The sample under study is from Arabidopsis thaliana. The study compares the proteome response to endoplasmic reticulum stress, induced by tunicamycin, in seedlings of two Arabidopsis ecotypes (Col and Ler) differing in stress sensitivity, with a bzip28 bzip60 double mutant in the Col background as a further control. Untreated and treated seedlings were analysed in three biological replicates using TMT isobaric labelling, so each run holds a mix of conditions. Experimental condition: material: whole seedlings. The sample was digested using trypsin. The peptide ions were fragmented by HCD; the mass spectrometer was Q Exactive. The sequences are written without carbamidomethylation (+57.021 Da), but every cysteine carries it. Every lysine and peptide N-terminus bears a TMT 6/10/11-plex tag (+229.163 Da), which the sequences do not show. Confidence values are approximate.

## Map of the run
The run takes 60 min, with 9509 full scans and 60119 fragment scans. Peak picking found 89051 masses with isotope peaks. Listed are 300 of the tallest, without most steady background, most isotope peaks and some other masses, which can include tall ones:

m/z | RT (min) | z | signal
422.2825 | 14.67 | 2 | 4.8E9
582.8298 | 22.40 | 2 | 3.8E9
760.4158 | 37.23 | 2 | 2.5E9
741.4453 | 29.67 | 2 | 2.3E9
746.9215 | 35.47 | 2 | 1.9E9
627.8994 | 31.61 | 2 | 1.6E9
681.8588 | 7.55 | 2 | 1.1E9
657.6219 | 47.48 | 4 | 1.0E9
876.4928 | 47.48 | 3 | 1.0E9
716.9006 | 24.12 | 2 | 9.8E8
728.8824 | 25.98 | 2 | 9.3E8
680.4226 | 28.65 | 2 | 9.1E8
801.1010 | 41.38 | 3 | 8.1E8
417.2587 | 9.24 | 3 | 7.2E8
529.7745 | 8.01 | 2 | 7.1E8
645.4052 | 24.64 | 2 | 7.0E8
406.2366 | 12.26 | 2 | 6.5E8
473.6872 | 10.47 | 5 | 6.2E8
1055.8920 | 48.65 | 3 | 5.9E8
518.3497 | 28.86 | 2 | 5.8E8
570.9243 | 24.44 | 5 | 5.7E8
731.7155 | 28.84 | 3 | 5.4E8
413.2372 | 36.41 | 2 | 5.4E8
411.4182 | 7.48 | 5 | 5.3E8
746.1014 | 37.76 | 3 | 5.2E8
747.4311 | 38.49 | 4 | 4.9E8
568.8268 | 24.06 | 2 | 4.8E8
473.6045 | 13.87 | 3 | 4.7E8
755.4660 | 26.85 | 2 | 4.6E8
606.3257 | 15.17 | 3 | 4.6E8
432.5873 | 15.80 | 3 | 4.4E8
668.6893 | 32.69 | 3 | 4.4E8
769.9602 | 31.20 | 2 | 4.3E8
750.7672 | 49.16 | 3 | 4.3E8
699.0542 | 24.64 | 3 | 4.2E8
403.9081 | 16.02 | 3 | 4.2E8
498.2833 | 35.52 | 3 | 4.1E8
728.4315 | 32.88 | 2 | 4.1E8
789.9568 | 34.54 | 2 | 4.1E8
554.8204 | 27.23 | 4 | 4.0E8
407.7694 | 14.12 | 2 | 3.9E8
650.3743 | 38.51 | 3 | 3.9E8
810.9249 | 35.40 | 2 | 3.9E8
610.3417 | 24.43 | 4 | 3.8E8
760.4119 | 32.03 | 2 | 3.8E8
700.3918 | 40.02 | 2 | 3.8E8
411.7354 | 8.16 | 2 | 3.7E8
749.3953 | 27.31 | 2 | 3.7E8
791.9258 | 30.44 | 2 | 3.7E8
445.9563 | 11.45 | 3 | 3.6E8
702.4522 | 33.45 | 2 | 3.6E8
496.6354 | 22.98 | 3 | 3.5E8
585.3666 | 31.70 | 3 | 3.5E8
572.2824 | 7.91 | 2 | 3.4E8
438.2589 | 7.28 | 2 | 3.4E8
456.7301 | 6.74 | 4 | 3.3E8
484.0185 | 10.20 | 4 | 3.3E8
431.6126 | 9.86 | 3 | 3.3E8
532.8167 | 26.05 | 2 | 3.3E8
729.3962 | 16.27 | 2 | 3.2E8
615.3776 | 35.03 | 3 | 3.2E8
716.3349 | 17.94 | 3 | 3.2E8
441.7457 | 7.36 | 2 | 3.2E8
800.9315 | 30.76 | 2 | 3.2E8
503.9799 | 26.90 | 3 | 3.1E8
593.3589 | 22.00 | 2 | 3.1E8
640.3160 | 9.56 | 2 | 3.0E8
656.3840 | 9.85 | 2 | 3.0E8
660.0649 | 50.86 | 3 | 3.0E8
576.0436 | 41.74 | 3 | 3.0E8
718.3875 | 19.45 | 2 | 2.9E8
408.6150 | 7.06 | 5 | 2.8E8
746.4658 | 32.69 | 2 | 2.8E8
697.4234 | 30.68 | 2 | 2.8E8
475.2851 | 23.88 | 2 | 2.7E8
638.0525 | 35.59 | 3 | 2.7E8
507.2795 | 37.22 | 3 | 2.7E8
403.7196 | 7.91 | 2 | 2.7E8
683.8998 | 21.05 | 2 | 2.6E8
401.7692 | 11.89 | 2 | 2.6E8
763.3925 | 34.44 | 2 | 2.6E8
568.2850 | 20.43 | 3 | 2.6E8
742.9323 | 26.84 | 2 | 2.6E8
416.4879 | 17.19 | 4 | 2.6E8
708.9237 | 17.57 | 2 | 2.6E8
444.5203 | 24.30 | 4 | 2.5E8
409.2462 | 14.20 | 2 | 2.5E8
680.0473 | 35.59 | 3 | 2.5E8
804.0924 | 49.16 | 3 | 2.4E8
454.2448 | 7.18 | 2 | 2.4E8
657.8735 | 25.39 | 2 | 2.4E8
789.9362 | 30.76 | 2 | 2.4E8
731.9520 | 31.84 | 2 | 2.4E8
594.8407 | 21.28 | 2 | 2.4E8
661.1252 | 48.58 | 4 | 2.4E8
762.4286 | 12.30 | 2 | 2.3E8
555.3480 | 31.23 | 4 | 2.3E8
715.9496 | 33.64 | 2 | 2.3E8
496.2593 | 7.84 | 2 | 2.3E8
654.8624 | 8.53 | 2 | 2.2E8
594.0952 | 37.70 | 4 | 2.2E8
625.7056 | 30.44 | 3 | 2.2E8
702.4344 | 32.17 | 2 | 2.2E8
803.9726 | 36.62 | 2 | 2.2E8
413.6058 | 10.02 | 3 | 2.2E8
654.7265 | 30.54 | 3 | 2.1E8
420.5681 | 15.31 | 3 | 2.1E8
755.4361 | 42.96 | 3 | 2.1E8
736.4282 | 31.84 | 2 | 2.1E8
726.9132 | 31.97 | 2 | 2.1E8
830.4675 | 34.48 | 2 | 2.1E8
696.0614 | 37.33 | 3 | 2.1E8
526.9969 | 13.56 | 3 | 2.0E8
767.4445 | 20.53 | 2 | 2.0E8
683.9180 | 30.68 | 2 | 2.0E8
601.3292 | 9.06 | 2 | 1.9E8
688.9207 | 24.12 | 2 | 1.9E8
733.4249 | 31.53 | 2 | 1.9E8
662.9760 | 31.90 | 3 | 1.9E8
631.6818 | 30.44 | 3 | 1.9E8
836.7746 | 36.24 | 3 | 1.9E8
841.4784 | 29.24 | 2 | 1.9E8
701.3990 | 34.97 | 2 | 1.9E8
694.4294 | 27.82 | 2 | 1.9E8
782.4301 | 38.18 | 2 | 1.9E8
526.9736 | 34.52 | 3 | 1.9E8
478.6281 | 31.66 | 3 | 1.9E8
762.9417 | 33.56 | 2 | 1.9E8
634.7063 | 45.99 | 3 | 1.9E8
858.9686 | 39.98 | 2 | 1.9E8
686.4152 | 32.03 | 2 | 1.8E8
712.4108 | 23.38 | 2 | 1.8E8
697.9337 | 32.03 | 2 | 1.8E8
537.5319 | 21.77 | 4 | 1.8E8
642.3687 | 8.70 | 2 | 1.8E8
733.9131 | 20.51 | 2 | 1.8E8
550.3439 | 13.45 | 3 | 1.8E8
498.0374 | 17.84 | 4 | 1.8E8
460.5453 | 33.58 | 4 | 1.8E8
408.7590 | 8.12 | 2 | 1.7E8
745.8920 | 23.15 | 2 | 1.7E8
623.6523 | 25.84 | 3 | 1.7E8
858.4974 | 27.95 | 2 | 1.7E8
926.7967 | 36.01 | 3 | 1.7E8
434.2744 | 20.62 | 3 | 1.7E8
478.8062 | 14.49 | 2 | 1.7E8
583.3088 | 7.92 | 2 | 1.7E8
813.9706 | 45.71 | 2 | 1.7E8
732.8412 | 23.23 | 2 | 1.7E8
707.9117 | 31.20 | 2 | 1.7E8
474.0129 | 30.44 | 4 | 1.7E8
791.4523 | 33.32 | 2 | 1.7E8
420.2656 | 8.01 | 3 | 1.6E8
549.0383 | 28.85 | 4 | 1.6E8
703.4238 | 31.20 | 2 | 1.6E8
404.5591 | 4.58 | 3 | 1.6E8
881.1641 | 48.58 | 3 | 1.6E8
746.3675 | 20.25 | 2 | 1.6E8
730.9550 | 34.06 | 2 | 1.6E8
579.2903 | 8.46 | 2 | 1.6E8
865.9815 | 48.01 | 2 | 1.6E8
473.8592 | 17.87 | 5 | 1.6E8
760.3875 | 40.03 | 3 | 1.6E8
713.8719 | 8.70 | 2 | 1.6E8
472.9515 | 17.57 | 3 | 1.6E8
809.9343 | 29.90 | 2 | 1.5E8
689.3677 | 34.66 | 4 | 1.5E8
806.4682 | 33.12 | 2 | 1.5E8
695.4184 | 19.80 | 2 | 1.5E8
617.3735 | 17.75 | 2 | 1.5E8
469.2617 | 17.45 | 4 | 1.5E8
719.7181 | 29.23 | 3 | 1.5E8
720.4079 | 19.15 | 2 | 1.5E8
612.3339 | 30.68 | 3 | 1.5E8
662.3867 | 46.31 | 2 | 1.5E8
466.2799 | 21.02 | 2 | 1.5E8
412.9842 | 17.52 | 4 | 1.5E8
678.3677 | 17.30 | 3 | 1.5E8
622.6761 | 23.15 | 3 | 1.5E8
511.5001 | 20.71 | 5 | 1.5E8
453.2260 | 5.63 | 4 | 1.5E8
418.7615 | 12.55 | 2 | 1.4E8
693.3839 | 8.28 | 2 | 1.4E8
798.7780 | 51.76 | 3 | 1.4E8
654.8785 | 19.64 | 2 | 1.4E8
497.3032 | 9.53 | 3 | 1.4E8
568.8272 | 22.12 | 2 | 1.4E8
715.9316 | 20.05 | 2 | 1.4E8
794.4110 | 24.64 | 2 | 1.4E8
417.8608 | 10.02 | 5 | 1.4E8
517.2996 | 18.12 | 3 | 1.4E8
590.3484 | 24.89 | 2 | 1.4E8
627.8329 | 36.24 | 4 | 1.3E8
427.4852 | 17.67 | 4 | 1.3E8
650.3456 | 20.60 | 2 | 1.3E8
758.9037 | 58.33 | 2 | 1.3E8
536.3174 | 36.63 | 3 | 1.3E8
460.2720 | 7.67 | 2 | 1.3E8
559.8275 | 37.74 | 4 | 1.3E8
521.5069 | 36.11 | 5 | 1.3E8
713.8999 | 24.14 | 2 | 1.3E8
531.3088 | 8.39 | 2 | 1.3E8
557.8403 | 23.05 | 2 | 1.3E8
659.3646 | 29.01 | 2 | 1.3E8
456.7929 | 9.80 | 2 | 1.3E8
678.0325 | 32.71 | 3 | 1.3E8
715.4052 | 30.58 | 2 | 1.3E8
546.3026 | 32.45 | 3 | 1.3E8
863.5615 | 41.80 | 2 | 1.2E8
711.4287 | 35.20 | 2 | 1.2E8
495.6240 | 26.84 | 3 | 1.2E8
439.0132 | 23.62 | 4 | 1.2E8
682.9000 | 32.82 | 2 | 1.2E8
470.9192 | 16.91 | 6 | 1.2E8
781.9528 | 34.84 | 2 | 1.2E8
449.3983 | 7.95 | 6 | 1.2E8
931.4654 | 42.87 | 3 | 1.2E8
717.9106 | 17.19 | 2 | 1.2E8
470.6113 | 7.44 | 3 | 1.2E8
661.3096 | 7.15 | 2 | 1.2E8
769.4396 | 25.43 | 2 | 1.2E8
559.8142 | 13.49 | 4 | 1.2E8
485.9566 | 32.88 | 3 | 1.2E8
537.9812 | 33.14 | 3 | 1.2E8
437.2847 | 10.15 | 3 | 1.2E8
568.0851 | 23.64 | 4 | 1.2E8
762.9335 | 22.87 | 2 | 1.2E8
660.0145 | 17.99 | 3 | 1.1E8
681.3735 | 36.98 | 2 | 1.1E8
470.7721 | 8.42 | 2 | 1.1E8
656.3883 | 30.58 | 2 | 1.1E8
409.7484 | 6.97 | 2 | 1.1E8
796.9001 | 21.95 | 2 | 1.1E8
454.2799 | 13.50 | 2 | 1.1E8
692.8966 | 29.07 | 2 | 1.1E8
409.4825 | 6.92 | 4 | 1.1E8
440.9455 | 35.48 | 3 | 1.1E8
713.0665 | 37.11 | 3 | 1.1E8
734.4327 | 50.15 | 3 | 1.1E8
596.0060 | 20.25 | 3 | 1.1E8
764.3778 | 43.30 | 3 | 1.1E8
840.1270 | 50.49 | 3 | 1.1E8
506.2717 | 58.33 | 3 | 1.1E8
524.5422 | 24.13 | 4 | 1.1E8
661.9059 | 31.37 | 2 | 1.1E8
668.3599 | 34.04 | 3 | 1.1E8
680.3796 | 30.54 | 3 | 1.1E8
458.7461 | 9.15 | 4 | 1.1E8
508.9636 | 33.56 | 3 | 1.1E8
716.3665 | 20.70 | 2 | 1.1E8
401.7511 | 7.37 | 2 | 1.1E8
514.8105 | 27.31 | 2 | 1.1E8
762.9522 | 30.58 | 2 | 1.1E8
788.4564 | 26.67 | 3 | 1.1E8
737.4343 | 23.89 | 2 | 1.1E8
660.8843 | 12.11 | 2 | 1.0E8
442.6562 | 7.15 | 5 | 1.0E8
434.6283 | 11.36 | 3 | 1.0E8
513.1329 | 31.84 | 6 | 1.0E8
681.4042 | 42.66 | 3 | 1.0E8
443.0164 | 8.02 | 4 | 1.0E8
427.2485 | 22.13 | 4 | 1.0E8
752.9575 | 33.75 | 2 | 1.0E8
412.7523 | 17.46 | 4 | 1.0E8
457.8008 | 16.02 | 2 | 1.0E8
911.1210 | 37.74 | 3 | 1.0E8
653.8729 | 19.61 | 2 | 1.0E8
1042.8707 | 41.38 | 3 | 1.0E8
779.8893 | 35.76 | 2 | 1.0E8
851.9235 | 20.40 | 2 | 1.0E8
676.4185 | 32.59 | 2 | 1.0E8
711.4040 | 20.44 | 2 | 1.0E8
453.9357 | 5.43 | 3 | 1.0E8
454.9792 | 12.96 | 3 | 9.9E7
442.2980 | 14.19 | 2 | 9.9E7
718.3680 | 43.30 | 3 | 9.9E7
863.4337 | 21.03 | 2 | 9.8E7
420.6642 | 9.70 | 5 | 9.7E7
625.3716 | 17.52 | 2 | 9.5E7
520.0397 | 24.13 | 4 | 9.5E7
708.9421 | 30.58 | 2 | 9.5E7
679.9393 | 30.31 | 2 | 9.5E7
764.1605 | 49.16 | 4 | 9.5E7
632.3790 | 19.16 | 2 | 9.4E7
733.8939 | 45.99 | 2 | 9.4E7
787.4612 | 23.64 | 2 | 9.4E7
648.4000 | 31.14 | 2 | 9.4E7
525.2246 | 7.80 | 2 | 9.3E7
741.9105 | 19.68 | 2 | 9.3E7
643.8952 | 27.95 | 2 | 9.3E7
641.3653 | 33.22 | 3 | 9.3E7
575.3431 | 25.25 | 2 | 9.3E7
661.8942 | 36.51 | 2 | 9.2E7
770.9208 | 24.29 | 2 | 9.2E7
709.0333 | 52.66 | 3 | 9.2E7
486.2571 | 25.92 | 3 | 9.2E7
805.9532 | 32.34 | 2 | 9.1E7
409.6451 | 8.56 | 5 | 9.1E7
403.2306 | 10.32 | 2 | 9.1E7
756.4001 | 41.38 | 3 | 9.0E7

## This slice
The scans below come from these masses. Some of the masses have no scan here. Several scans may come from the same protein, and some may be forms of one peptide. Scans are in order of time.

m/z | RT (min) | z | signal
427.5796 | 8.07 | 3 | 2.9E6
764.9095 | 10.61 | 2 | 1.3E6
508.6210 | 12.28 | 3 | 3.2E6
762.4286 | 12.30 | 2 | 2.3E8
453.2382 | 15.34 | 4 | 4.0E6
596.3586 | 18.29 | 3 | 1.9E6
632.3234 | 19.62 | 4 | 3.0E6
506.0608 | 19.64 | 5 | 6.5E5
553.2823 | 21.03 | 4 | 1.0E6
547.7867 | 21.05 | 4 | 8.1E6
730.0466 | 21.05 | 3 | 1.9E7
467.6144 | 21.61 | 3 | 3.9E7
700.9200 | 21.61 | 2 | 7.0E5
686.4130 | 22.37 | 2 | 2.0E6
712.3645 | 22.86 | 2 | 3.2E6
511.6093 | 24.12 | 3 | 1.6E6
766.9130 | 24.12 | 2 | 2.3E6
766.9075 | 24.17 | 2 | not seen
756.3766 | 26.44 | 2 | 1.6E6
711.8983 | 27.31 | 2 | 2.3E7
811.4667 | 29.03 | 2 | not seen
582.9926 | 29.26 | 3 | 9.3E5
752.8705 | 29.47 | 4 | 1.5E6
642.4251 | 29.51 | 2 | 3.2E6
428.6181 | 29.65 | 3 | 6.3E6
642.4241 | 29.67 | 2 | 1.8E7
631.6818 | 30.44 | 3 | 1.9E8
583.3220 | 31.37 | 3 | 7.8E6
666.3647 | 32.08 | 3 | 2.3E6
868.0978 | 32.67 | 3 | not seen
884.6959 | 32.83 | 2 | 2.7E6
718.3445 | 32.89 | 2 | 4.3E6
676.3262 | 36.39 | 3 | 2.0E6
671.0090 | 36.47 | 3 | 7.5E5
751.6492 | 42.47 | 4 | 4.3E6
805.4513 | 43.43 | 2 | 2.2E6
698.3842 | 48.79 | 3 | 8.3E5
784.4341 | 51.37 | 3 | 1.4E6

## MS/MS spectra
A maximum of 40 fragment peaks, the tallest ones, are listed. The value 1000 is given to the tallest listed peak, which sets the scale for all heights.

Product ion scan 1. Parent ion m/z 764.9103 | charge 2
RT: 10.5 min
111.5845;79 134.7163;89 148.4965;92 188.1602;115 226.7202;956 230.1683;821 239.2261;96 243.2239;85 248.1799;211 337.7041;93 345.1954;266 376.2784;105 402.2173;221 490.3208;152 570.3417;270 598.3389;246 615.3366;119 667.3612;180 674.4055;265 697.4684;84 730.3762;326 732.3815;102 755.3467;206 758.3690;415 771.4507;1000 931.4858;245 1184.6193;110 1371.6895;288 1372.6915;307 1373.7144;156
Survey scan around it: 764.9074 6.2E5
Peptide matches:
#1 DGPVCPPSNK [0.99]
Assigned peaks:
ion	m/z
y1	376.2784
y2	490.3208
y4	674.4055
y5	771.4507
y6	931.4858
y9	1184.6193
b1	345.1954
b2	402.2173
b4	598.3389
b5	758.3690
a4	570.3417
a5	730.3762
whole tag	230.1683

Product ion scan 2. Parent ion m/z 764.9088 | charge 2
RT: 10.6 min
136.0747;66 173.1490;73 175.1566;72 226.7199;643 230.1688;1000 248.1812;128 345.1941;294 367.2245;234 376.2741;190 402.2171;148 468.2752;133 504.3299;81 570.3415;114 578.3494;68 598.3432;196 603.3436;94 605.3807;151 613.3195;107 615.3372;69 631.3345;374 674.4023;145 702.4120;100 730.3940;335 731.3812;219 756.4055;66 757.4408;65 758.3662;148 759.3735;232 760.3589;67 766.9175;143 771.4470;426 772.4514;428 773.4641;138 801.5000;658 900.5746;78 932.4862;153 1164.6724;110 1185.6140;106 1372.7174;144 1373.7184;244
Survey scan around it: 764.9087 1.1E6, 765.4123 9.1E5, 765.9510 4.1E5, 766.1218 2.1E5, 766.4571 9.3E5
The same precursor as scan 1 and at about the same time. The peaks in common include scan 1's b1, b2, b4, b5, y1, y4 and y5.
Peptide matches:
#1 DGPVCPPSNK [0.99]
Assigned peaks:
ion	m/z
y1	376.2741
y4	674.4023
y5	771.4470
b1	345.1941
b2	402.2171
b4	598.3432
b5	758.3662
a4	570.3415
p-NH3^2	756.4055
whole tag	230.1688
y5 M+1	772.4514
y5 M+2	773.4641

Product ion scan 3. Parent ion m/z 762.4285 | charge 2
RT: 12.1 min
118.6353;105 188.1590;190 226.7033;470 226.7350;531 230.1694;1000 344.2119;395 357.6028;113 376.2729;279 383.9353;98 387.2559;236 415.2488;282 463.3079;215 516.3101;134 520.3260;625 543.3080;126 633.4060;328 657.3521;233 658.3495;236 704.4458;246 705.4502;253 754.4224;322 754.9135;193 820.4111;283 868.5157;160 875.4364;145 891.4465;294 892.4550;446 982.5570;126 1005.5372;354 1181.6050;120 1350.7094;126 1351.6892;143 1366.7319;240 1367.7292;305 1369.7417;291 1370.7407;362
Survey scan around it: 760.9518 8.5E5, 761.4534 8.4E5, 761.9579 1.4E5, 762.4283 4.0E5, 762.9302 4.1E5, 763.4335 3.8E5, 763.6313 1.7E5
Peptide matches:
#1 NAQNYAIGSK [0.99]
Assigned peaks:
ion	m/z
y1	376.2729
y2	463.3079
y3	520.3260
y4	633.4060
y5	704.4458
b1	344.2119
b2	415.2488
b3	543.3080
b4	657.3521
b5	820.4111
b6	891.4465
a2	387.2559
whole tag	230.1694

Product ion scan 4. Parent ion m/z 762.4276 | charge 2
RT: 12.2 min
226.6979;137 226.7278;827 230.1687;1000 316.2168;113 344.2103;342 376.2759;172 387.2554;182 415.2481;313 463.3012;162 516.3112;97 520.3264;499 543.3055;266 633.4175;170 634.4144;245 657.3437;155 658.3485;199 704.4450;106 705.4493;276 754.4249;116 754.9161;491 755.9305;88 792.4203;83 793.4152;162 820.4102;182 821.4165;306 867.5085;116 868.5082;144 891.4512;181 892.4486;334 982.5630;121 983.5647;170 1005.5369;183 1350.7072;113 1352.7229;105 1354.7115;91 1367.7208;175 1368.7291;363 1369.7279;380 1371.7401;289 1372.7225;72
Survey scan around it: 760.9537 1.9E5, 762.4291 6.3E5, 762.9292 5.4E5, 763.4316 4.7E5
Same precursor as scan 3 and at about the same time. Shared peaks include that scan's b4, b5, b6, y1, y2, y3, y4 and y5.
Peptide matches:
#1 NAQNYAIGSK [0.99]
Assigned peaks:
ion	m/z
y1	376.2759
y2	463.3012
y3	520.3264
y4	633.4175
y5	704.4450
y6	867.5085
b1	344.2103
b2	415.2481
b3	543.3055
b4	657.3437
b5	820.4102
b6	891.4512
a1	316.2168
a2	387.2554
a5	792.4203
whole tag	230.1687

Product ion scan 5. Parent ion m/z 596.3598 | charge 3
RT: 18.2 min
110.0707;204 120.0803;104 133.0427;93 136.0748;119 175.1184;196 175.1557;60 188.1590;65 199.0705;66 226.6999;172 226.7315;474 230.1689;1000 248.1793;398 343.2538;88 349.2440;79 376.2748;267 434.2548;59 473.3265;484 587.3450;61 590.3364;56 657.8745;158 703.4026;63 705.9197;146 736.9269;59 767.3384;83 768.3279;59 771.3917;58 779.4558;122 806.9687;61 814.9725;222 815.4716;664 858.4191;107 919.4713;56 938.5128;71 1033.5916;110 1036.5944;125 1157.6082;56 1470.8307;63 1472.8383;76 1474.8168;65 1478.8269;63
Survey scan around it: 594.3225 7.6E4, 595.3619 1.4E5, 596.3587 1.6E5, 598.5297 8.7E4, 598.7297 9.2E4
Peptide matches:
#1 FGSYSSVKPK [0.99]
Assigned peaks:
ion	m/z
y1	376.2748
y2	473.3265
y9^2	705.9197
b2	434.2548
b5	771.3917
b6	858.4191
b8^2	657.8745
a1	349.2440
Imm-F	120.0803
Imm-Y	136.0748
whole tag	230.1689

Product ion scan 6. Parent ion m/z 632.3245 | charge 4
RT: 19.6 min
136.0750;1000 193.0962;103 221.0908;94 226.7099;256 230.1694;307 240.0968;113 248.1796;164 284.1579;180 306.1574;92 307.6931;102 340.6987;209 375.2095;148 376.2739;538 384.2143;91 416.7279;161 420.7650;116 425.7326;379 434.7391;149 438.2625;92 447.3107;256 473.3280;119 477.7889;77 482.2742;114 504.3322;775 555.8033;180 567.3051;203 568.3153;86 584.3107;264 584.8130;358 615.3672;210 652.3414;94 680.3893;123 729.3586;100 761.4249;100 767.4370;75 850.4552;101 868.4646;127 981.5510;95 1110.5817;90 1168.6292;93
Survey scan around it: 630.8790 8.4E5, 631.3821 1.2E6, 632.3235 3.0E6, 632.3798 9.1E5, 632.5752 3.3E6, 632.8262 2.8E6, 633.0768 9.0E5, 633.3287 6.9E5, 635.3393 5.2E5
Peptide matches:
#1 AHELSTIEGYSGYGAEQGAK [0.99]
Assigned peaks:
ion	m/z
y1	376.2739
y2	447.3107
y3	504.3322
y5	761.4249
b2	438.2625
b3	567.3051
b3^2	284.1579
b4	680.3893
b4^2	340.6987
b5^2	384.2143
b6	868.4646
b6^2	434.7391
b7	981.5510
b8	1110.5817
b8^2	555.8033
b9^2	584.3107
y4-NH3	615.3672
b5-H2O^2	375.2095
b6-H2O	850.4552
b6-H2O^2	425.7326
b7-H2O^2	482.2742
internal GY-CO	193.0962
internal GY	221.0908
Imm-Y	136.0750
whole tag	230.1694
b3 M+1	568.3153
b9^2 M+1	584.8130

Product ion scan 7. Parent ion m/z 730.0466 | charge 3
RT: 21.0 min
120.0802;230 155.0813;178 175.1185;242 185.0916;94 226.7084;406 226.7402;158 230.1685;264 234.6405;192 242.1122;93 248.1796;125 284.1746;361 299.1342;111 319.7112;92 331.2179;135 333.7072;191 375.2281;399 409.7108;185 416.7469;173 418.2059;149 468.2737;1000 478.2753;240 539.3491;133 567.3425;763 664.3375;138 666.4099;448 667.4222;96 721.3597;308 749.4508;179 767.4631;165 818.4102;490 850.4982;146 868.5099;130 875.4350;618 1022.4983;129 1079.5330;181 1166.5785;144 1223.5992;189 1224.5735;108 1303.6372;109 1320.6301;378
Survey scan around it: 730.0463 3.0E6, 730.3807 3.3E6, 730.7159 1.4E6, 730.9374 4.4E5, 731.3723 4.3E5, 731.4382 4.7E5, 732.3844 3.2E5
Peptide matches:
#1 THVVTTPGSGFGPGGEGFVR [0.99]
Assigned peaks:
ion	m/z
y1	175.1185
y4	478.2753
y6	664.3375
y7	721.3597
y8	818.4102
y8^2	409.7108
y9	875.4350
y10	1022.4983
y11	1079.5330
y14	1320.6301
b1	331.2179
b2	468.2737
b2^2	234.6405
b3	567.3425
b3^2	284.1746
b4	666.4099
b4^2	333.7072
b5	767.4631
b6	868.5099
b5-H2O	749.4508
b5-H2O^2	375.2281
b6-H2O	850.4982
a3	539.3491
internal PG	155.0813
internal PGS	242.1122
internal PGSG	299.1342
Imm-F	120.0802
whole tag	230.1685
b4 M+1	667.4222

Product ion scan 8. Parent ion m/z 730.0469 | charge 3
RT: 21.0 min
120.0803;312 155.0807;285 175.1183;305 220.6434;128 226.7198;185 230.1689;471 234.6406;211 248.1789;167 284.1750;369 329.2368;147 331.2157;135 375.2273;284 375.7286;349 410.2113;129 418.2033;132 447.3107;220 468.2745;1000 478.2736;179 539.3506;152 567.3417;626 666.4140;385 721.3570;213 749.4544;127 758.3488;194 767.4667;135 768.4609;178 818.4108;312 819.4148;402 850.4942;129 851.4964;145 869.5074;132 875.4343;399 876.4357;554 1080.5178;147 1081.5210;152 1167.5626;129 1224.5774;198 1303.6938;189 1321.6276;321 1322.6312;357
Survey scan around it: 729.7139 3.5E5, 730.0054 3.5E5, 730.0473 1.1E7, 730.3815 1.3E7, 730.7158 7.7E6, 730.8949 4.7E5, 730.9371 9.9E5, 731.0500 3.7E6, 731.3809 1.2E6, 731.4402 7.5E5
Same precursor as scan 7 and at about the same time. The peaks in common include that scan's b3, b3^2, b4, y1, y4, y7, y8 and y9.
Peptide matches:
#1 THVVTTPGSGFGPGGEGFVR [0.99]
Assigned peaks:
ion	m/z
y1	175.1183
y4	478.2736
y7	721.3570
y8	818.4108
y9	875.4343
b1	331.2157
b2	468.2745
b2^2	234.6406
b3	567.3417
b3^2	284.1750
b4	666.4140
b5-H2O	749.4544
b5-H2O^2	375.2273
b6-H2O	850.4942
a3	539.3506
internal PG	155.0807
Imm-F	120.0803
whole tag	230.1689

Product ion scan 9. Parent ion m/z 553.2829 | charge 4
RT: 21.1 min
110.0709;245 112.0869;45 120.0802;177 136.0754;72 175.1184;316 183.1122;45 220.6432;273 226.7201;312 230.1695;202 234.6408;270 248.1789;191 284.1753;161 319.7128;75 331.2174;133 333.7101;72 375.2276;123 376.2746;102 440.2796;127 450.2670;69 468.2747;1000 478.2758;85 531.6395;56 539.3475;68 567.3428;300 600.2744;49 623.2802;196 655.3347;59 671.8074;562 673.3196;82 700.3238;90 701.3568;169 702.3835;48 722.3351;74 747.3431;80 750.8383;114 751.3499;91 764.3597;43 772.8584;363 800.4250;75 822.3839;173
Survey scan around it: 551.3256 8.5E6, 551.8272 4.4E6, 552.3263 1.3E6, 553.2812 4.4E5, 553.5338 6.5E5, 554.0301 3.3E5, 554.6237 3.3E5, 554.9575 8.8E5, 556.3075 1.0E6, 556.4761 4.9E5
Peptide matches:
#1 THVVTTPGSGFGPGGEGFVR with a sodium ion in place of a proton (+21.982 Da) (unlocalised) [0.40]
Assigned peaks:
ion	m/z
y1	175.1184
y4	478.2758
y13^2	623.2802
y14^2	671.8074
y15^2	722.3351
y16^2	772.8584
y17^2	822.3839
b1	331.2174
b2	468.2747
b2^2	234.6408
b3	567.3428
b3^2	284.1753
b4^2	333.7101
b2-H2O	450.2670
b5-H2O^2	375.2276
a2	440.2796
a3	539.3475
Imm-H	110.0709
Imm-R-NH3	112.0869
Imm-F	120.0802
whole tag	230.1695

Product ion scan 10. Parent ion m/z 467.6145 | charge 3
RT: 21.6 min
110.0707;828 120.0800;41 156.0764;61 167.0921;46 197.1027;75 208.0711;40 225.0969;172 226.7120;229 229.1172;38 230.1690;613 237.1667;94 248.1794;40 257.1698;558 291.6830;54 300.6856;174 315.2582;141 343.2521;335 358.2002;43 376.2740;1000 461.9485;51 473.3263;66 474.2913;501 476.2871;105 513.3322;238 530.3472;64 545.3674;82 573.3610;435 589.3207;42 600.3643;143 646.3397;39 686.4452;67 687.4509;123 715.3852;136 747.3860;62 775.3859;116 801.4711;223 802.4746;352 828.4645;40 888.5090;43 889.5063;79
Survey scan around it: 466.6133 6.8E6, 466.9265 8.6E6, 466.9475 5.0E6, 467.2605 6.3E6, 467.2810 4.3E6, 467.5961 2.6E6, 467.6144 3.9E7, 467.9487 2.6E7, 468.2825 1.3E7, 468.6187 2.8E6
Peptide matches:
#1 IMVLDSHK [0.99]
Assigned peaks:
ion	m/z
y1	376.2740
y2	513.3322
y2^2	257.1698
y3	600.3643
y3^2	300.6856
y4	715.3852
y4^2	358.2002
b1	343.2521
b2	474.2913
b3	573.3610
b4	686.4452
b5	801.4711
b6	888.5090
y3-H2O^2	291.6830
a1	315.2582
a3	545.3674
internal SH-CO	197.1027
internal SH	225.0969
internal LD	229.1172
Imm-H	110.0707
whole tag	230.1690

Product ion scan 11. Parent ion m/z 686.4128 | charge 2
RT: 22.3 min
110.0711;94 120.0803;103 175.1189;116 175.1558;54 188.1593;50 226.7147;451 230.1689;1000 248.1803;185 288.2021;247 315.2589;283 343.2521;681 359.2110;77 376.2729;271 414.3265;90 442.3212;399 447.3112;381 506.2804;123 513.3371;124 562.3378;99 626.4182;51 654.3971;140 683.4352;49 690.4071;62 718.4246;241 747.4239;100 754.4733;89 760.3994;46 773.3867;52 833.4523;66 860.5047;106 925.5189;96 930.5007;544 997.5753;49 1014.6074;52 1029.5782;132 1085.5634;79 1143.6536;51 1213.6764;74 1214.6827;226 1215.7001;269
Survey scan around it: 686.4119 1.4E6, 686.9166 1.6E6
Peptide matches:
#1 IVPDGVN(deam)AK [0.99]
Assigned peaks:
ion	m/z
y1	376.2729
y2	447.3112
y3	562.3378
y5	718.4246
y6	833.4523
y7	930.5007
y8	1029.5782
b1	343.2521
b2	442.3212
b4	654.3971
b7	925.5189
y8-H2O^2	506.2804
a1	315.2589
a2	414.3265
whole tag	230.1689

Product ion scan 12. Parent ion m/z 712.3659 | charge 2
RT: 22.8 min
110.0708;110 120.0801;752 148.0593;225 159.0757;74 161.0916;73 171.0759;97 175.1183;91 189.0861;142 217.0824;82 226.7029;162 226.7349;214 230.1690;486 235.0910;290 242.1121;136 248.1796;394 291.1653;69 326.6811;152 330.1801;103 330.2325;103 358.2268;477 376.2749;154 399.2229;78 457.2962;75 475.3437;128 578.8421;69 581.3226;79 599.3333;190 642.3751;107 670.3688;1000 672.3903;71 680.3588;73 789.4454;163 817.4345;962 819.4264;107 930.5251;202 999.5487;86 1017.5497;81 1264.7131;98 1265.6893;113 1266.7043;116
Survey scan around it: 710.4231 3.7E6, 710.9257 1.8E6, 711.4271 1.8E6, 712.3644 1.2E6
Peptide matches:
#1 QPGSAFISATSE [0.99]
Assigned peaks:
ion	m/z
y1	148.0593
y2	235.0910
b1	358.2268
b4	599.3333
b5	670.3688
b6	817.4345
b7	930.5251
b8	1017.5497
y2-H2O	217.0824
b4-H2O	581.3226
b8-H2O	999.5487
a1	330.2325
a5	642.3751
a6	789.4454
internal SA	159.0757
internal TS-CO	161.0916
internal TS-H2O	171.0759
internal TS	189.0861
internal PGS	242.1121
Imm-F	120.0801
whole tag	230.1690

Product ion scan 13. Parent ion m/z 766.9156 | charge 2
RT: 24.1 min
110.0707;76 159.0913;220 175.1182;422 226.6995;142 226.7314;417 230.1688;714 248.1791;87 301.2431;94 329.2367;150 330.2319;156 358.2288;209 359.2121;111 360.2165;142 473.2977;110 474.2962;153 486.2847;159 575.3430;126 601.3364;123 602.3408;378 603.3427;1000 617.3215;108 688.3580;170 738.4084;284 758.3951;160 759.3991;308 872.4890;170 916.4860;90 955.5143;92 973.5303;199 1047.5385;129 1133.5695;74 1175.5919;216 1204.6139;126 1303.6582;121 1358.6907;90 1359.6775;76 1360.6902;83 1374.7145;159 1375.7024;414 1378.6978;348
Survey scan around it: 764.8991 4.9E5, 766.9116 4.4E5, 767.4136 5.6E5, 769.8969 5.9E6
Peptide matches:
#1 QQMAALTWAQR [0.90]
Assigned peaks:
ion	m/z
y1	175.1182
y8	916.4860
y9	1047.5385
y10	1175.5919
b1	358.2288
b2	486.2847
b3	617.3215
b4	688.3580
b5	759.3991
b6	872.4890
b7	973.5303
b10	1358.6907
b7-H2O	955.5143
a1	330.2319
p-NH3^2	758.3951
Imm-W	159.0913
whole tag	230.1688
b10 M+1	1359.6775
b10 M+2	1360.6902

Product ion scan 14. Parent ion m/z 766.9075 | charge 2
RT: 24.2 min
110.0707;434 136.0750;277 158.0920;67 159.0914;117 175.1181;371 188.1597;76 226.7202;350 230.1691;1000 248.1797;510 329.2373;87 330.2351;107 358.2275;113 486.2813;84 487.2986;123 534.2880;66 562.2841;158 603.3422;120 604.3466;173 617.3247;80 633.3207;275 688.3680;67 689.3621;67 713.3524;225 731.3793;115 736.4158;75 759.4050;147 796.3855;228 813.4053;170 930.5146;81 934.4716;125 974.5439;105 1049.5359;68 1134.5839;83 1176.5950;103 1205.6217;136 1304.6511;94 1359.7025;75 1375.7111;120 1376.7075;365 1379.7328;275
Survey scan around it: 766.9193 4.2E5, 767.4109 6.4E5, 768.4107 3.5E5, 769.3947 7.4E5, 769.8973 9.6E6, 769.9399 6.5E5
Same precursor as scan 13 and at about the same time. The peaks in common include scan 13's b1, b2, b3, b4, b5 and y1.
Peptide matches:
#1 QQMAALTWAQR [0.99]
Assigned peaks:
ion	m/z
y1	175.1181
b1	358.2275
b2	486.2813
b3	617.3247
b4	688.3680
b5	759.4050
y1-NH3	158.0920
a1	330.2351
Imm-W	159.0914
whole tag	230.1691

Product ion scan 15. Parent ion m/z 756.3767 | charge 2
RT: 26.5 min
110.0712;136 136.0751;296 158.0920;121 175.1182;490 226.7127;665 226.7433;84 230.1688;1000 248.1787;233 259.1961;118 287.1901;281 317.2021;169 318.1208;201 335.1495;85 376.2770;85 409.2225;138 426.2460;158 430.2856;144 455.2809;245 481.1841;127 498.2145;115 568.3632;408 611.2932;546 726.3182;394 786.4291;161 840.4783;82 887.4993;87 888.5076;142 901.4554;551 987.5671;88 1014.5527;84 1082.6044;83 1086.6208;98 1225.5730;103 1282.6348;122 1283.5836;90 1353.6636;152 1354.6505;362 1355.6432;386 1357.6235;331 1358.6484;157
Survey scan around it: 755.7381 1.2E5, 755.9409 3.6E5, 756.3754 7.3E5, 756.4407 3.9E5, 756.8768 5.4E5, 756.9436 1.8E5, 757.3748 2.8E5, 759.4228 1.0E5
Peptide matches:
#1 GPALW(diox)DIYCR [0.90]
Assigned peaks:
ion	m/z
y1	175.1182
y2	335.1495
y3	498.2145
y4	611.2932
y5	726.3182
y9	1225.5730
b1	287.1901
b3	455.2809
b4	568.3632
b5	786.4291
b6	901.4554
b7	1014.5527
y1-NH3	158.0920
y2-NH3	318.1208
y3-NH3	481.1841
a1	259.1961
Imm-Y	136.0751
whole tag	230.1688

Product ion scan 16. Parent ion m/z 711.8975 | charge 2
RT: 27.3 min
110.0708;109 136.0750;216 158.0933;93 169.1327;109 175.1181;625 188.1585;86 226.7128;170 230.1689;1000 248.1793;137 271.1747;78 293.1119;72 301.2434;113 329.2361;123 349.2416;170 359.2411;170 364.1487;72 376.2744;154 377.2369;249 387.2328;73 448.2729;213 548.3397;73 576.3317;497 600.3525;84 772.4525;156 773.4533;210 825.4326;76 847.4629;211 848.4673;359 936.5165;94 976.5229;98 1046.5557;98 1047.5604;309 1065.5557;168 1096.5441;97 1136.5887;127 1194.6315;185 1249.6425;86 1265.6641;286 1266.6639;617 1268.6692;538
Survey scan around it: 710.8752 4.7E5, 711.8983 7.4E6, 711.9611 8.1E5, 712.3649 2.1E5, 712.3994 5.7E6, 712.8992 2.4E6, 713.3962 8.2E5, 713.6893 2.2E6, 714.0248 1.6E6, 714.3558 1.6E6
Peptide matches:
#1 FAQPVYEAIR [0.99]
Assigned peaks:
ion	m/z
y1	175.1181
y3	359.2411
y7	847.4629
y9	1046.5557
b1	377.2369
b2	448.2729
b3	576.3317
b5	772.4525
y1-NH3	158.0933
y2-NH3	271.1747
a1	349.2416
a3	548.3397
internal YEA	364.1487
Imm-Y	136.0750
whole tag	230.1689

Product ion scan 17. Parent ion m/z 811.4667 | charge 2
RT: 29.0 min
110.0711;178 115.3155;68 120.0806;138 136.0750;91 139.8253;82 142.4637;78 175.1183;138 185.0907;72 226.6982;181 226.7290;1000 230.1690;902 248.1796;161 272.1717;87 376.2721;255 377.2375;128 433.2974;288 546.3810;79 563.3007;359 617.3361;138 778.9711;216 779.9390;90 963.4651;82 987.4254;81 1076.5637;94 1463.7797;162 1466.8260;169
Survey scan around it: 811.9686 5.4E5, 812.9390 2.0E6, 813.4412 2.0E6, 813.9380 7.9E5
Peptide matches:
#1 FADQGTNLLGK [0.95]
Assigned peaks:
ion	m/z
y1	376.2721
y2	433.2974
y3	546.3810
b1	377.2375
b3	563.3007
b7	963.4651
b8	1076.5637
Imm-F	120.0806
whole tag	230.1690

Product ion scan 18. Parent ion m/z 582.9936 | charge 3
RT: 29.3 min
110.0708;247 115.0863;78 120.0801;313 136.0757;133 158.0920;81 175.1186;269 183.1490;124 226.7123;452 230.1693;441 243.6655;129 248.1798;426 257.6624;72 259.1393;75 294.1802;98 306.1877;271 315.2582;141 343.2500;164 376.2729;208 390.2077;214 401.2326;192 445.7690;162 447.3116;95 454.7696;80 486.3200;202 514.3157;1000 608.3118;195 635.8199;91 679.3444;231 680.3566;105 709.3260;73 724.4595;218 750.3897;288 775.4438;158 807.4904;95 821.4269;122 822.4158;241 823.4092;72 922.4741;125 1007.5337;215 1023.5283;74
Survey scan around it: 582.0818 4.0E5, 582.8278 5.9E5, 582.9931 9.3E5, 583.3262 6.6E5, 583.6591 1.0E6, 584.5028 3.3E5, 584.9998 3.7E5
Peptide matches:
#1 NGIPLTTAAAANFTR [0.99]
Assigned peaks:
ion	m/z
y1	175.1186
y5	608.3118
y6	679.3444
y7	750.3897
y8	821.4269
y9	922.4741
y10	1023.5283
b2	401.2326
b3	514.3157
b5	724.4595
y1-NH3	158.0920
y2-NH3	259.1393
b6-H2O	807.4904
a3	486.3200
Imm-F	120.0801
whole tag	230.1693
y6 M+1	680.3566
Likely co-fragmented peptide: IIGFDNTR, 2+, precursor 582.83. Ions: y3 390.2077, y6 709.3260, b5 775.4438, y7 822.4158

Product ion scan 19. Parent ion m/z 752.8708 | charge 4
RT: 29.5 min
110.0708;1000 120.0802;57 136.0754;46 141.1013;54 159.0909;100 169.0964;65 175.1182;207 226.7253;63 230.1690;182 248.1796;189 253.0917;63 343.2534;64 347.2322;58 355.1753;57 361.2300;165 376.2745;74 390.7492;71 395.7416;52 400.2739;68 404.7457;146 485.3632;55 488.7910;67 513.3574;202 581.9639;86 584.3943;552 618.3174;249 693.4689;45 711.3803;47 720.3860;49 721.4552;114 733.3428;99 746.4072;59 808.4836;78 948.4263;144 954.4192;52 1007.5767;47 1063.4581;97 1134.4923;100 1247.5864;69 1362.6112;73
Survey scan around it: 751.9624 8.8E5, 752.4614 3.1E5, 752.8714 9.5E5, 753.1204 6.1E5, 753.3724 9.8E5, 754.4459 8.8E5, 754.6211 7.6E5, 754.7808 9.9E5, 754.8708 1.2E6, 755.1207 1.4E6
Peptide matches:
#1 IGIAHSPAWFEAHDLADSQDGASIDR [0.99]
Assigned peaks:
ion	m/z
y1	175.1182
y6	618.3174
y7	733.3428
y9	948.4263
y10	1063.4581
y11	1134.4923
y12	1247.5864
y13	1362.6112
b1	343.2534
b2	400.2739
b3	513.3574
b4	584.3943
b5	721.4552
b5^2	361.2300
b6	808.4836
b6^2	404.7457
b8^2	488.7910
b6-H2O^2	395.7416
a3	485.3632
internal PA-CO	141.1013
internal PA	169.0964
internal HD	253.0917
internal PAW	355.1753
Imm-H	110.0708
Imm-F	120.0802
Imm-W	159.0909
whole tag	230.1690

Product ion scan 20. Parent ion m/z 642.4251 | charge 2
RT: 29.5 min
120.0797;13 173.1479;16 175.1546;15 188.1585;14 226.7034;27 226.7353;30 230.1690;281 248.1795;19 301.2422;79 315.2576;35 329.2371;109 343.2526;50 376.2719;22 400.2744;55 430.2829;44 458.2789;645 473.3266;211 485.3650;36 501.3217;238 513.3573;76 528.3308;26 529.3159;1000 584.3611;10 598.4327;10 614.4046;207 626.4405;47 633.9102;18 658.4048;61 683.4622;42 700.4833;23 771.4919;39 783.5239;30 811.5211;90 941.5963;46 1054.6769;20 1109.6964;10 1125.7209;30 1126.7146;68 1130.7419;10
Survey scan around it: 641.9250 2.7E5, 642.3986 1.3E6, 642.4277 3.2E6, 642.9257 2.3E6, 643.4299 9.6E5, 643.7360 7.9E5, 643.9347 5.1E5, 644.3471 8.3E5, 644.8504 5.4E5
Peptide matches:
#1 LGLLGQPK [0.99]
Assigned peaks:
ion	m/z
y1	376.2719
y2	473.3266
y4	658.4048
y5	771.4919
y7	941.5963
b1	343.2526
b2	400.2744
b3	513.3573
b4	626.4405
b5	683.4622
b6	811.5211
y3-NH3	584.3611
a1	315.2576
a3	485.3650
a6	783.5239
p-NH3^2	633.9102
whole tag	230.1690

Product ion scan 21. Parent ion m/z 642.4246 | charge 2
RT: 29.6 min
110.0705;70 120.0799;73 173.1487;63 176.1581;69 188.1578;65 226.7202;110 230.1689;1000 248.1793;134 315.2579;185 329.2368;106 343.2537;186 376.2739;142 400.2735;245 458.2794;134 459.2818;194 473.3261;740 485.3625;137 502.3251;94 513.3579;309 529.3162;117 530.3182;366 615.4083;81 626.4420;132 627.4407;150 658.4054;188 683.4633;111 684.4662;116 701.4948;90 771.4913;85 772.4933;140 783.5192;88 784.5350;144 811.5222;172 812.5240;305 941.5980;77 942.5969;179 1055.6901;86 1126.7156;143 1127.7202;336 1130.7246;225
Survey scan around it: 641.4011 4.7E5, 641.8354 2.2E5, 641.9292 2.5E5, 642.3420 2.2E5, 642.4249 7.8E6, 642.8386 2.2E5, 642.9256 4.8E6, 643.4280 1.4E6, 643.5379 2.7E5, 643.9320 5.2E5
Same precursor as scan 20 and at about the same time. Recurring here: that scan's b4, b5, b6, y1, y2, y4, y5 and y7.
Peptide matches:
#1 LGLLGQPK [0.99]
Assigned peaks:
ion	m/z
y1	376.2739
y2	473.3261
y4	658.4054
y5	771.4913
y7	941.5980
b1	343.2537
b2	400.2735
b3	513.3579
b4	626.4420
b5	683.4633
b6	811.5222
a1	315.2579
a3	485.3625
a6	783.5192
whole tag	230.1689

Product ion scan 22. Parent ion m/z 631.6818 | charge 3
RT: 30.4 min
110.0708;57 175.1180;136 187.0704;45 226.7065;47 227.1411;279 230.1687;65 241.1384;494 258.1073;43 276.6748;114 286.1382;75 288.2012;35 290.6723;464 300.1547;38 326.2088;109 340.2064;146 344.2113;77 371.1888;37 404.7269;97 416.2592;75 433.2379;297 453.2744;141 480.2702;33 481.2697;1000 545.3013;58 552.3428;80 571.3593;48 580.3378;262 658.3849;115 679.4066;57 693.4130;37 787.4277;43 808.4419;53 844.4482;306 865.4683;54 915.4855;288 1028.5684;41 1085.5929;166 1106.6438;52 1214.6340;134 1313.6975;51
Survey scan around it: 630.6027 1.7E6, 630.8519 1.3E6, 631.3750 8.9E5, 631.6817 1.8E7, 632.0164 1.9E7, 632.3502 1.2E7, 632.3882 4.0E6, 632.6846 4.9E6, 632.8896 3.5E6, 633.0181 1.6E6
Peptide matches:
#1 GSGDRNVIGREM(ox)K [0.40]
Assigned peaks:
ion	m/z
y4	808.4419
y4^2	404.7269
y5	865.4683
y5^2	433.2379
b7	915.4855
b8	1028.5684
b9	1085.5929
y6-NH3^2	481.2697
whole tag	230.1687

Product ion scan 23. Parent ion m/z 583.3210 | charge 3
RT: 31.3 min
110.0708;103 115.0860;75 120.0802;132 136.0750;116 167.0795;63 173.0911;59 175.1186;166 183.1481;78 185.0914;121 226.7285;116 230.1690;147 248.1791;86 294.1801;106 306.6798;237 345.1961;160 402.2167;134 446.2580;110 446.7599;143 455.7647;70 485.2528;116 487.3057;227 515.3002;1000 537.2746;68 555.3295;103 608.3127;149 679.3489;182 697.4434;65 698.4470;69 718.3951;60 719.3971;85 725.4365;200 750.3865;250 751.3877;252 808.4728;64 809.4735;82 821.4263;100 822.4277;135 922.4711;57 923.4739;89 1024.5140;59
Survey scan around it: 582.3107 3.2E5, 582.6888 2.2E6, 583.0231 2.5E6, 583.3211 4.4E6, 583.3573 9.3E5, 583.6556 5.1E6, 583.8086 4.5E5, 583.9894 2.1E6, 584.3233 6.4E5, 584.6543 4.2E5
Relative to scan 18, the neutral mass is about 0.98 Da heavier. Shared peaks include scan 18's y1, y5, y6, y7, y8 and y9. Moved by the same mass: that scan's b2 to 402.2167, b3 to 515.3002, b5 to 725.4365.
Peptide matches:
#1 N(deam)GIPLTTAAAANFTR [0.99]
Assigned peaks:
ion	m/z
y1	175.1186
y4	537.2746
y5	608.3127
y6	679.3489
y7	750.3865
y8	821.4263
y9	922.4711
b1	345.1961
b2	402.2167
b3	515.3002
b5	725.4365
b6-H2O	808.4728
a3	487.3057
a5	697.4434
internal TA	173.0911
Imm-F	120.0802
whole tag	230.1690

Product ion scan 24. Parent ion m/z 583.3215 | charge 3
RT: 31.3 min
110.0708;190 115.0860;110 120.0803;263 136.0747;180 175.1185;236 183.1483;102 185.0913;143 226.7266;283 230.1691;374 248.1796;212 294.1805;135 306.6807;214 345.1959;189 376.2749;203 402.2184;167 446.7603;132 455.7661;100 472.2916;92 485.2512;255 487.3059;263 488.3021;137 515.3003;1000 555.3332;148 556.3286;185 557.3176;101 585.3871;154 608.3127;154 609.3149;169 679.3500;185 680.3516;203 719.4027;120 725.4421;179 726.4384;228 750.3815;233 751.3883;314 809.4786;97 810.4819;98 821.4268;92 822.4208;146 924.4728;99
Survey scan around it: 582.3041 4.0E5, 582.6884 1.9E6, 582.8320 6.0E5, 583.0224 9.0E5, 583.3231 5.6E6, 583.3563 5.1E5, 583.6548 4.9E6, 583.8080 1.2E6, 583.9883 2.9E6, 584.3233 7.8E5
The same precursor as scan 23 and at about the same time. Recurring here: that scan's b2, b3, b5, y1, y5, y6, y7 and y8.
Peptide matches:
#1 N(deam)GIPLTTAAAANFTR [0.99]
Assigned peaks:
ion	m/z
y1	175.1185
y5	608.3127
y6	679.3500
y7	750.3815
y8	821.4268
b1	345.1959
b2	402.2184
b3	515.3003
b5	725.4421
a3	487.3059
Imm-F	120.0803
whole tag	230.1691
a3 M+1	488.3021

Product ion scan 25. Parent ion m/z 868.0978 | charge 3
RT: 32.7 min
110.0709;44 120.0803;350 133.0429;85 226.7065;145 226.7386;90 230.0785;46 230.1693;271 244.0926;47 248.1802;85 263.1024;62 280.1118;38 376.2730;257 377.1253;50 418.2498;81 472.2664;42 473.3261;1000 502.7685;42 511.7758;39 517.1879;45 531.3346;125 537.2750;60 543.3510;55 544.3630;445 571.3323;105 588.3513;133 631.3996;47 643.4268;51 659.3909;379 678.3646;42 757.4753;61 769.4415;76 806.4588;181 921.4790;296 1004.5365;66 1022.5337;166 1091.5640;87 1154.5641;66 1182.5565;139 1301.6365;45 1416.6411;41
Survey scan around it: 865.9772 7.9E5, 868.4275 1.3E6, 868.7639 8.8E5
Peptide matches:
#1 STLGAFDTCFSADNENVAPK [0.99]
Assigned peaks:
ion	m/z
y1	376.2730
y2	473.3261
y3	544.3630
y4	643.4268
y5	757.4753
b2	418.2498
b3	531.3346
b4	588.3513
b5	659.3909
b6	806.4588
b7	921.4790
b8	1022.5337
b9	1182.5565
b11	1416.6411
b8-H2O	1004.5365
a5	631.3996
a9	1154.5641
p^2	1301.6365
internal DN	230.0785
internal NE	244.0926
internal FD	263.1024
Imm-F	120.0803
Imm-C(cam)	133.0429
whole tag	230.1693

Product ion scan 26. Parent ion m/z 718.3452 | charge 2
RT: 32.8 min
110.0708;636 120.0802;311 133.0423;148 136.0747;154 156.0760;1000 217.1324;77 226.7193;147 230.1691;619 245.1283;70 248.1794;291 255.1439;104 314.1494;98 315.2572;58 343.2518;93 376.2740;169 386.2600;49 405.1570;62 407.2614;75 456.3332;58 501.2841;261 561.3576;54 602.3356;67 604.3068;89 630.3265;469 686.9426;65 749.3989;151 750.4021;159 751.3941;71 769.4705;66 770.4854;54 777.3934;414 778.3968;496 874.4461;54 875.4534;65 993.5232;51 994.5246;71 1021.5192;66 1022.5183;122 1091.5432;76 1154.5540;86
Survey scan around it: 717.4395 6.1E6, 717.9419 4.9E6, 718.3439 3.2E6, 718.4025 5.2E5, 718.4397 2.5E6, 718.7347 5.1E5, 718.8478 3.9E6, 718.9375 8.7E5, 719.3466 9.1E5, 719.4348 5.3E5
Peptide matches:
#1 GVDEFPFCVH [0.99]
Assigned peaks:
ion	m/z
y1	156.0760
y2	255.1439
b2	386.2600
b3	501.2841
b4	630.3265
b5	777.3934
b6	874.4461
b7	1021.5192
a4	602.3356
a5	749.3989
a7	993.5232
internal FP-CO	217.1324
internal FP	245.1283
internal PFC	405.1570
Imm-H	110.0708
Imm-F	120.0802
Imm-C(cam)	133.0423
whole tag	230.1691

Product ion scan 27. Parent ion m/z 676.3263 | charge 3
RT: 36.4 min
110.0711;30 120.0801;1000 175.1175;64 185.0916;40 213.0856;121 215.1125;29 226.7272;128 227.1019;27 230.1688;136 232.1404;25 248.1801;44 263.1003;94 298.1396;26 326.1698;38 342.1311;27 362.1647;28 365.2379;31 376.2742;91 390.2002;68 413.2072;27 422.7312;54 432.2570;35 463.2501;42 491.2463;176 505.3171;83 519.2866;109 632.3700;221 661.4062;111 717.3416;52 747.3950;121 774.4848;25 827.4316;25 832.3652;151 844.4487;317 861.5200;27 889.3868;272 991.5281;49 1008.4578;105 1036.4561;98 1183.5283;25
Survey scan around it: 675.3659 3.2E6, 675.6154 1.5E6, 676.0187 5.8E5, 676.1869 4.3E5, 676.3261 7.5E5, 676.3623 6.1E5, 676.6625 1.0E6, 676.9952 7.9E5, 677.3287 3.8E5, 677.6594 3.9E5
Peptide matches:
#1 CTPEN(deam)GFFPDLSTVGR [0.99]
Assigned peaks:
ion	m/z
y1	175.1175
y2	232.1404
y4	432.2570
y5	519.2866
y6	632.3700
y7	747.3950
y8	844.4487
y8^2	422.7312
y9	991.5281
b1	390.2002
b2	491.2463
b4	717.3416
b5	832.3652
b6	889.3868
b7	1036.4561
b8	1183.5283
y2-NH3	215.1125
y8-NH3	827.4316
a2	463.2501
a7	1008.4578
internal PD-CO	185.0916
internal PD	213.0856
internal PE	227.1019
internal PDL	326.1698
internal PEN(deam)	342.1311
internal PDLS	413.2072
Imm-F	120.0801
whole tag	230.1688

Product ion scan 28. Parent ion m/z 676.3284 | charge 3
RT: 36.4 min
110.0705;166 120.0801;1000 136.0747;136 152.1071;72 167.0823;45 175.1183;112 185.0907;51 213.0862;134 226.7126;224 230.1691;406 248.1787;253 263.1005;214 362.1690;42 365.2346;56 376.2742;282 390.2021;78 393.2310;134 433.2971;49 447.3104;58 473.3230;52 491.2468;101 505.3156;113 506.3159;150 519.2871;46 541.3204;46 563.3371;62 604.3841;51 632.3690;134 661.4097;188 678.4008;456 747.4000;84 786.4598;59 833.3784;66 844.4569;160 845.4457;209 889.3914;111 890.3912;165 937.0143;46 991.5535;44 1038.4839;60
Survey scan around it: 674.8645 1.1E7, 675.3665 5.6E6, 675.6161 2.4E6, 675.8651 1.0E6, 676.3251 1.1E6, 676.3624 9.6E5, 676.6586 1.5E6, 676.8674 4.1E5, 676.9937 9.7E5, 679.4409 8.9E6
Same precursor as scan 27 and at about the same time. Recurring here: that scan's b1, b2, b6, y1, y5, y6, y7 and y8.
Peptide matches:
#1 CTPEN(deam)GFFPDLSTVGR [0.90]
Assigned peaks:
ion	m/z
y1	175.1183
y5	519.2871
y6	632.3690
y7	747.4000
y8	844.4569
b1	390.2021
b2	491.2468
b6	889.3914
Imm-F	120.0801
whole tag	230.1691

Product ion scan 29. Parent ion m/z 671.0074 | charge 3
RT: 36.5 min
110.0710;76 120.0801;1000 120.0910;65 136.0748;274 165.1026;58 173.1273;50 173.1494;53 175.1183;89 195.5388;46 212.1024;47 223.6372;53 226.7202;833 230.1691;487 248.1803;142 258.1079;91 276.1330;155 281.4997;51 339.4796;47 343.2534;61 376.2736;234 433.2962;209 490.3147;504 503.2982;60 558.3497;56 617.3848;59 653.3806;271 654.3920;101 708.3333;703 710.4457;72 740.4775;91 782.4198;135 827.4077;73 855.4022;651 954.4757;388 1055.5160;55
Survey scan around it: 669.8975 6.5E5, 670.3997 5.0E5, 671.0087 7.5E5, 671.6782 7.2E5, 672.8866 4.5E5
Peptide matches:
#1 EYADFVFQEYGGK [0.99]
Assigned peaks:
ion	m/z
y1	376.2736
y2	433.2962
y3	490.3147
y4	653.3806
y5	782.4198
b4	708.3333
b5	855.4022
b6	954.4757
a5	827.4077
internal QE	258.1079
internal FQ	276.1330
Imm-F	120.0801
Imm-Y	136.0748
whole tag	230.1691
y4 M+1	654.3920

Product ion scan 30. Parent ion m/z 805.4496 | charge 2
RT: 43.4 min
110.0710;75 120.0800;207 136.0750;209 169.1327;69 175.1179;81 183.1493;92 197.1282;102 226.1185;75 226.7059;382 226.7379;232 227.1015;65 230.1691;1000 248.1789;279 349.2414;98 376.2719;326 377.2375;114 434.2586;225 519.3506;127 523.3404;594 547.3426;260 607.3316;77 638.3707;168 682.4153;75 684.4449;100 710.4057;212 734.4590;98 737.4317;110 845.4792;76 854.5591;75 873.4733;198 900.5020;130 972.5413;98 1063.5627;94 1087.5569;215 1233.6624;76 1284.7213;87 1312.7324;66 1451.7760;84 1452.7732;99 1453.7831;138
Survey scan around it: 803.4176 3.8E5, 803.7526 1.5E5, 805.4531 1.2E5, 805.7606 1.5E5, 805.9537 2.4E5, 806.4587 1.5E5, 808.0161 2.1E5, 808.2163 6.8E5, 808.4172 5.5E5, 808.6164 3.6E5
Peptide matches:
#1 FGLYYVDFK [0.99]
Assigned peaks:
ion	m/z
y1	376.2719
y2	523.3404
y3	638.3707
y4	737.4317
y5	900.5020
y6	1063.5627
y8	1233.6624
b1	377.2375
b2	434.2586
b3	547.3426
b4	710.4057
b5	873.4733
b6	972.5413
b7	1087.5569
a1	349.2414
a3	519.3506
a4	682.4153
a5	845.4792
Imm-F	120.0800
Imm-Y	136.0750
whole tag	230.1691

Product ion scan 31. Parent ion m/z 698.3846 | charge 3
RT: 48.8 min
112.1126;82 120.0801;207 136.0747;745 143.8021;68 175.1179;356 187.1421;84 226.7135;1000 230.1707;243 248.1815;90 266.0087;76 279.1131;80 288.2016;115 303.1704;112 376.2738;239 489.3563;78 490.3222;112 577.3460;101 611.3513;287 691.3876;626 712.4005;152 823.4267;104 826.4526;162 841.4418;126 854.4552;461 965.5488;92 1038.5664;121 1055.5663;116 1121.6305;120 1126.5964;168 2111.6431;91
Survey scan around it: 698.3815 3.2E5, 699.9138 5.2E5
Peptide matches:
#1 FISNYLATLETPPELR [0.99]
Assigned peaks:
ion	m/z
y1	175.1179
y2	288.2016
y5	611.3513
y6	712.4005
y7	841.4418
y9	1055.5663
y10	1126.5964
b2	490.3222
b3	577.3460
b4	691.3876
b5	854.4552
b7	1038.5664
y7-H2O	823.4267
b8-H2O	1121.6305
a5	826.4526
Imm-F	120.0801
Imm-Y	136.0747
whole tag	230.1707

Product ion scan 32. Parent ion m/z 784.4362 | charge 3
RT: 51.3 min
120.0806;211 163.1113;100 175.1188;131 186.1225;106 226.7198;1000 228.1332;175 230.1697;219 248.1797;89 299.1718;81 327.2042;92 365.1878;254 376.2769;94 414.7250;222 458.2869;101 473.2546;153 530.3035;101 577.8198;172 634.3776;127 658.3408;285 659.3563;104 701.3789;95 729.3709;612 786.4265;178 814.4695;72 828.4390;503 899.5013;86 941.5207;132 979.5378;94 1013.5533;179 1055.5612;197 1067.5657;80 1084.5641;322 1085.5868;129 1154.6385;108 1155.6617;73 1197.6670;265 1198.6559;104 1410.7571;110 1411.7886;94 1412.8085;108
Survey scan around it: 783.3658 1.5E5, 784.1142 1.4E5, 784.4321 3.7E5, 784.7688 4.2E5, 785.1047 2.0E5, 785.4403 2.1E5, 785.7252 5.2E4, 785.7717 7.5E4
Peptide matches:
#1 QN(deam)ANAVLNVIANLQQQNLR [0.80]
#2 Q(deam)NANAVLNVIANLQQQNLR [0.15]
Assigned peaks (first sequence):
ion	m/z
y1	175.1188
y4	530.3035
y6	786.4265
y7	899.5013
y8	1013.5533
y10	1197.6670
y12	1410.7571
b2	473.2546
b4	658.3408
b5	729.3709
b6	828.4390
b7	941.5207
b8	1055.5612
b9	1154.6385
y9-NH3	1067.5657
a5	701.3789
internal LN	228.1332
internal IAN	299.1718
internal VLN	327.2042
whole tag	230.1697
y10 M+1	1198.6559

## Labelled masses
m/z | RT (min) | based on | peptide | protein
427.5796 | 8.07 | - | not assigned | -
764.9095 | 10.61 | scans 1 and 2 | DGPVCPPSNK | BGLU23
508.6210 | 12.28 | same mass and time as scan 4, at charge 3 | NAQNYAIGSK | BGLU23
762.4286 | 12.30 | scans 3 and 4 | NAQNYAIGSK | BGLU23
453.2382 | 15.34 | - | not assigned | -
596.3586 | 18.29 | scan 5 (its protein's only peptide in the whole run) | FGSYSSVKPK | RFS6 (rests on one peptide)
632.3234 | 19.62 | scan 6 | AHELSTIEGYSGYGAEQGAK | DAP
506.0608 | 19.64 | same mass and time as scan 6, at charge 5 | AHELSTIEGYSGYGAEQGAK | DAP
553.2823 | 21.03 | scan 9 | THVVTTPGSGFGPGGEGFVR, carrying a sodium ion in place of a proton (+21.982 Da) at an undetermined site (only a guess) | DAP, if the peptide is right
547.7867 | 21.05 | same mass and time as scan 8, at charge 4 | THVVTTPGSGFGPGGEGFVR | DAP
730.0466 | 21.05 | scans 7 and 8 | THVVTTPGSGFGPGGEGFVR | DAP
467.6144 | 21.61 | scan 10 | IMVLDSHK | PBD1
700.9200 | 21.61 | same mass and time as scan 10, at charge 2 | IMVLDSHK | PBD1
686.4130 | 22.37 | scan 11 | IVPDGVN(deam)AK | RPL10C (or a close relative)
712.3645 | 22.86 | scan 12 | QPGSAFISATSE | RPL10C
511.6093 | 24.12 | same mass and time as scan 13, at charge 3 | QQMAALTWAQR | XTH31
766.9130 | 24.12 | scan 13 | QQMAALTWAQR | XTH31
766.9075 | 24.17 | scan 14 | QQMAALTWAQR | XTH31
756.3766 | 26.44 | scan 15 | GPALW(diox)DIYCR | BGLU23 (or a close relative)
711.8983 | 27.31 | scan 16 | FAQPVYEAIR | AED3
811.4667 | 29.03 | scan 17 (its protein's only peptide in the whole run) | FADQGTNLLGK | GSTF12 (rests on one peptide)
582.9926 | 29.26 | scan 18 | NGIPLTTAAAANFTR | PBD1
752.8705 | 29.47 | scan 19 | IGIAHSPAWFEAHDLADSQDGASIDR | BGLU23
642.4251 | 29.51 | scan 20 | LGLLGQPK | AED3
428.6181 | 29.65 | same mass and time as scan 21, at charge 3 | LGLLGQPK | AED3
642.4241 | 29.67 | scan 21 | LGLLGQPK | AED3
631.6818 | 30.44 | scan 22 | GSGDRNVIGREM(ox)K (only a guess) | XTH31, if the peptide is right
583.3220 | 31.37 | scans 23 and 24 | N(deam)GIPLTTAAAANFTR | PBD1
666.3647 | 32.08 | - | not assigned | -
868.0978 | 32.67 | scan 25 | STLGAFDTCFSADNENVAPK | AED3
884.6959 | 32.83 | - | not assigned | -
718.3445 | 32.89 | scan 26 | GVDEFPFCVH | RPL10C (or a close relative)
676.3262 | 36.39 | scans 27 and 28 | CTPEN(deam)GFFPDLSTVGR | DAP
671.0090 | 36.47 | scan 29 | EYADFVFQEYGGK | BGLU23
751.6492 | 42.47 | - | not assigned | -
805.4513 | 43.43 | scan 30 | FGLYYVDFK | BGLU23 (or a close relative)
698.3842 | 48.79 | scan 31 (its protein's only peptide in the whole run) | FISNYLATLETPPELR | CYCL1-1 (rests on one peptide)
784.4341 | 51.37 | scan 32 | QN(deam)ANAVLNVIANLQQQNLR (site uncertain) | AED3

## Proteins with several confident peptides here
- Scans 1, 2, 3, 4, 15, 19, 29 and 30: 6 peptides of Beta-glucosidase 23 (BGLU23, Q9SR37). These scans cover residues 25-34, 65-74, 182-194, 268-293, 376-385 and 484-492 of its 524 residues. 2 of the peptides could also come from a close relative.
- Scans 6, 7, 8, 27 and 28: 3 peptides of LL-diaminopimelate aminotransferase, chloroplastic (DAP, Q93ZN9). These scans cover residues 117-136, 218-233 and 420-439 of its 461 residues. Scan 9 may belong here too.
- Scans 10, 18, 23 and 24: 2 peptides of Proteasome subunit beta type-2-A (PBD1, O23714). These scans cover residues 35-42 and 71-85 of its 204 residues.
- Scans 11, 12 and 26: 3 peptides of Large ribosomal subunit protein uL16x (RPL10C, Q93W22). These scans cover residues 42-51, 190-198 and 210-221 of its 221 residues. 2 of the peptides could also come from a close relative.
- Scans 16, 20, 21, 25 and 32: 4 peptides of Aspartyl protease AED3 (AED3, O04496). These scans cover residues 270-277, 336-345, 358-377 and 413-431 of its 449 residues.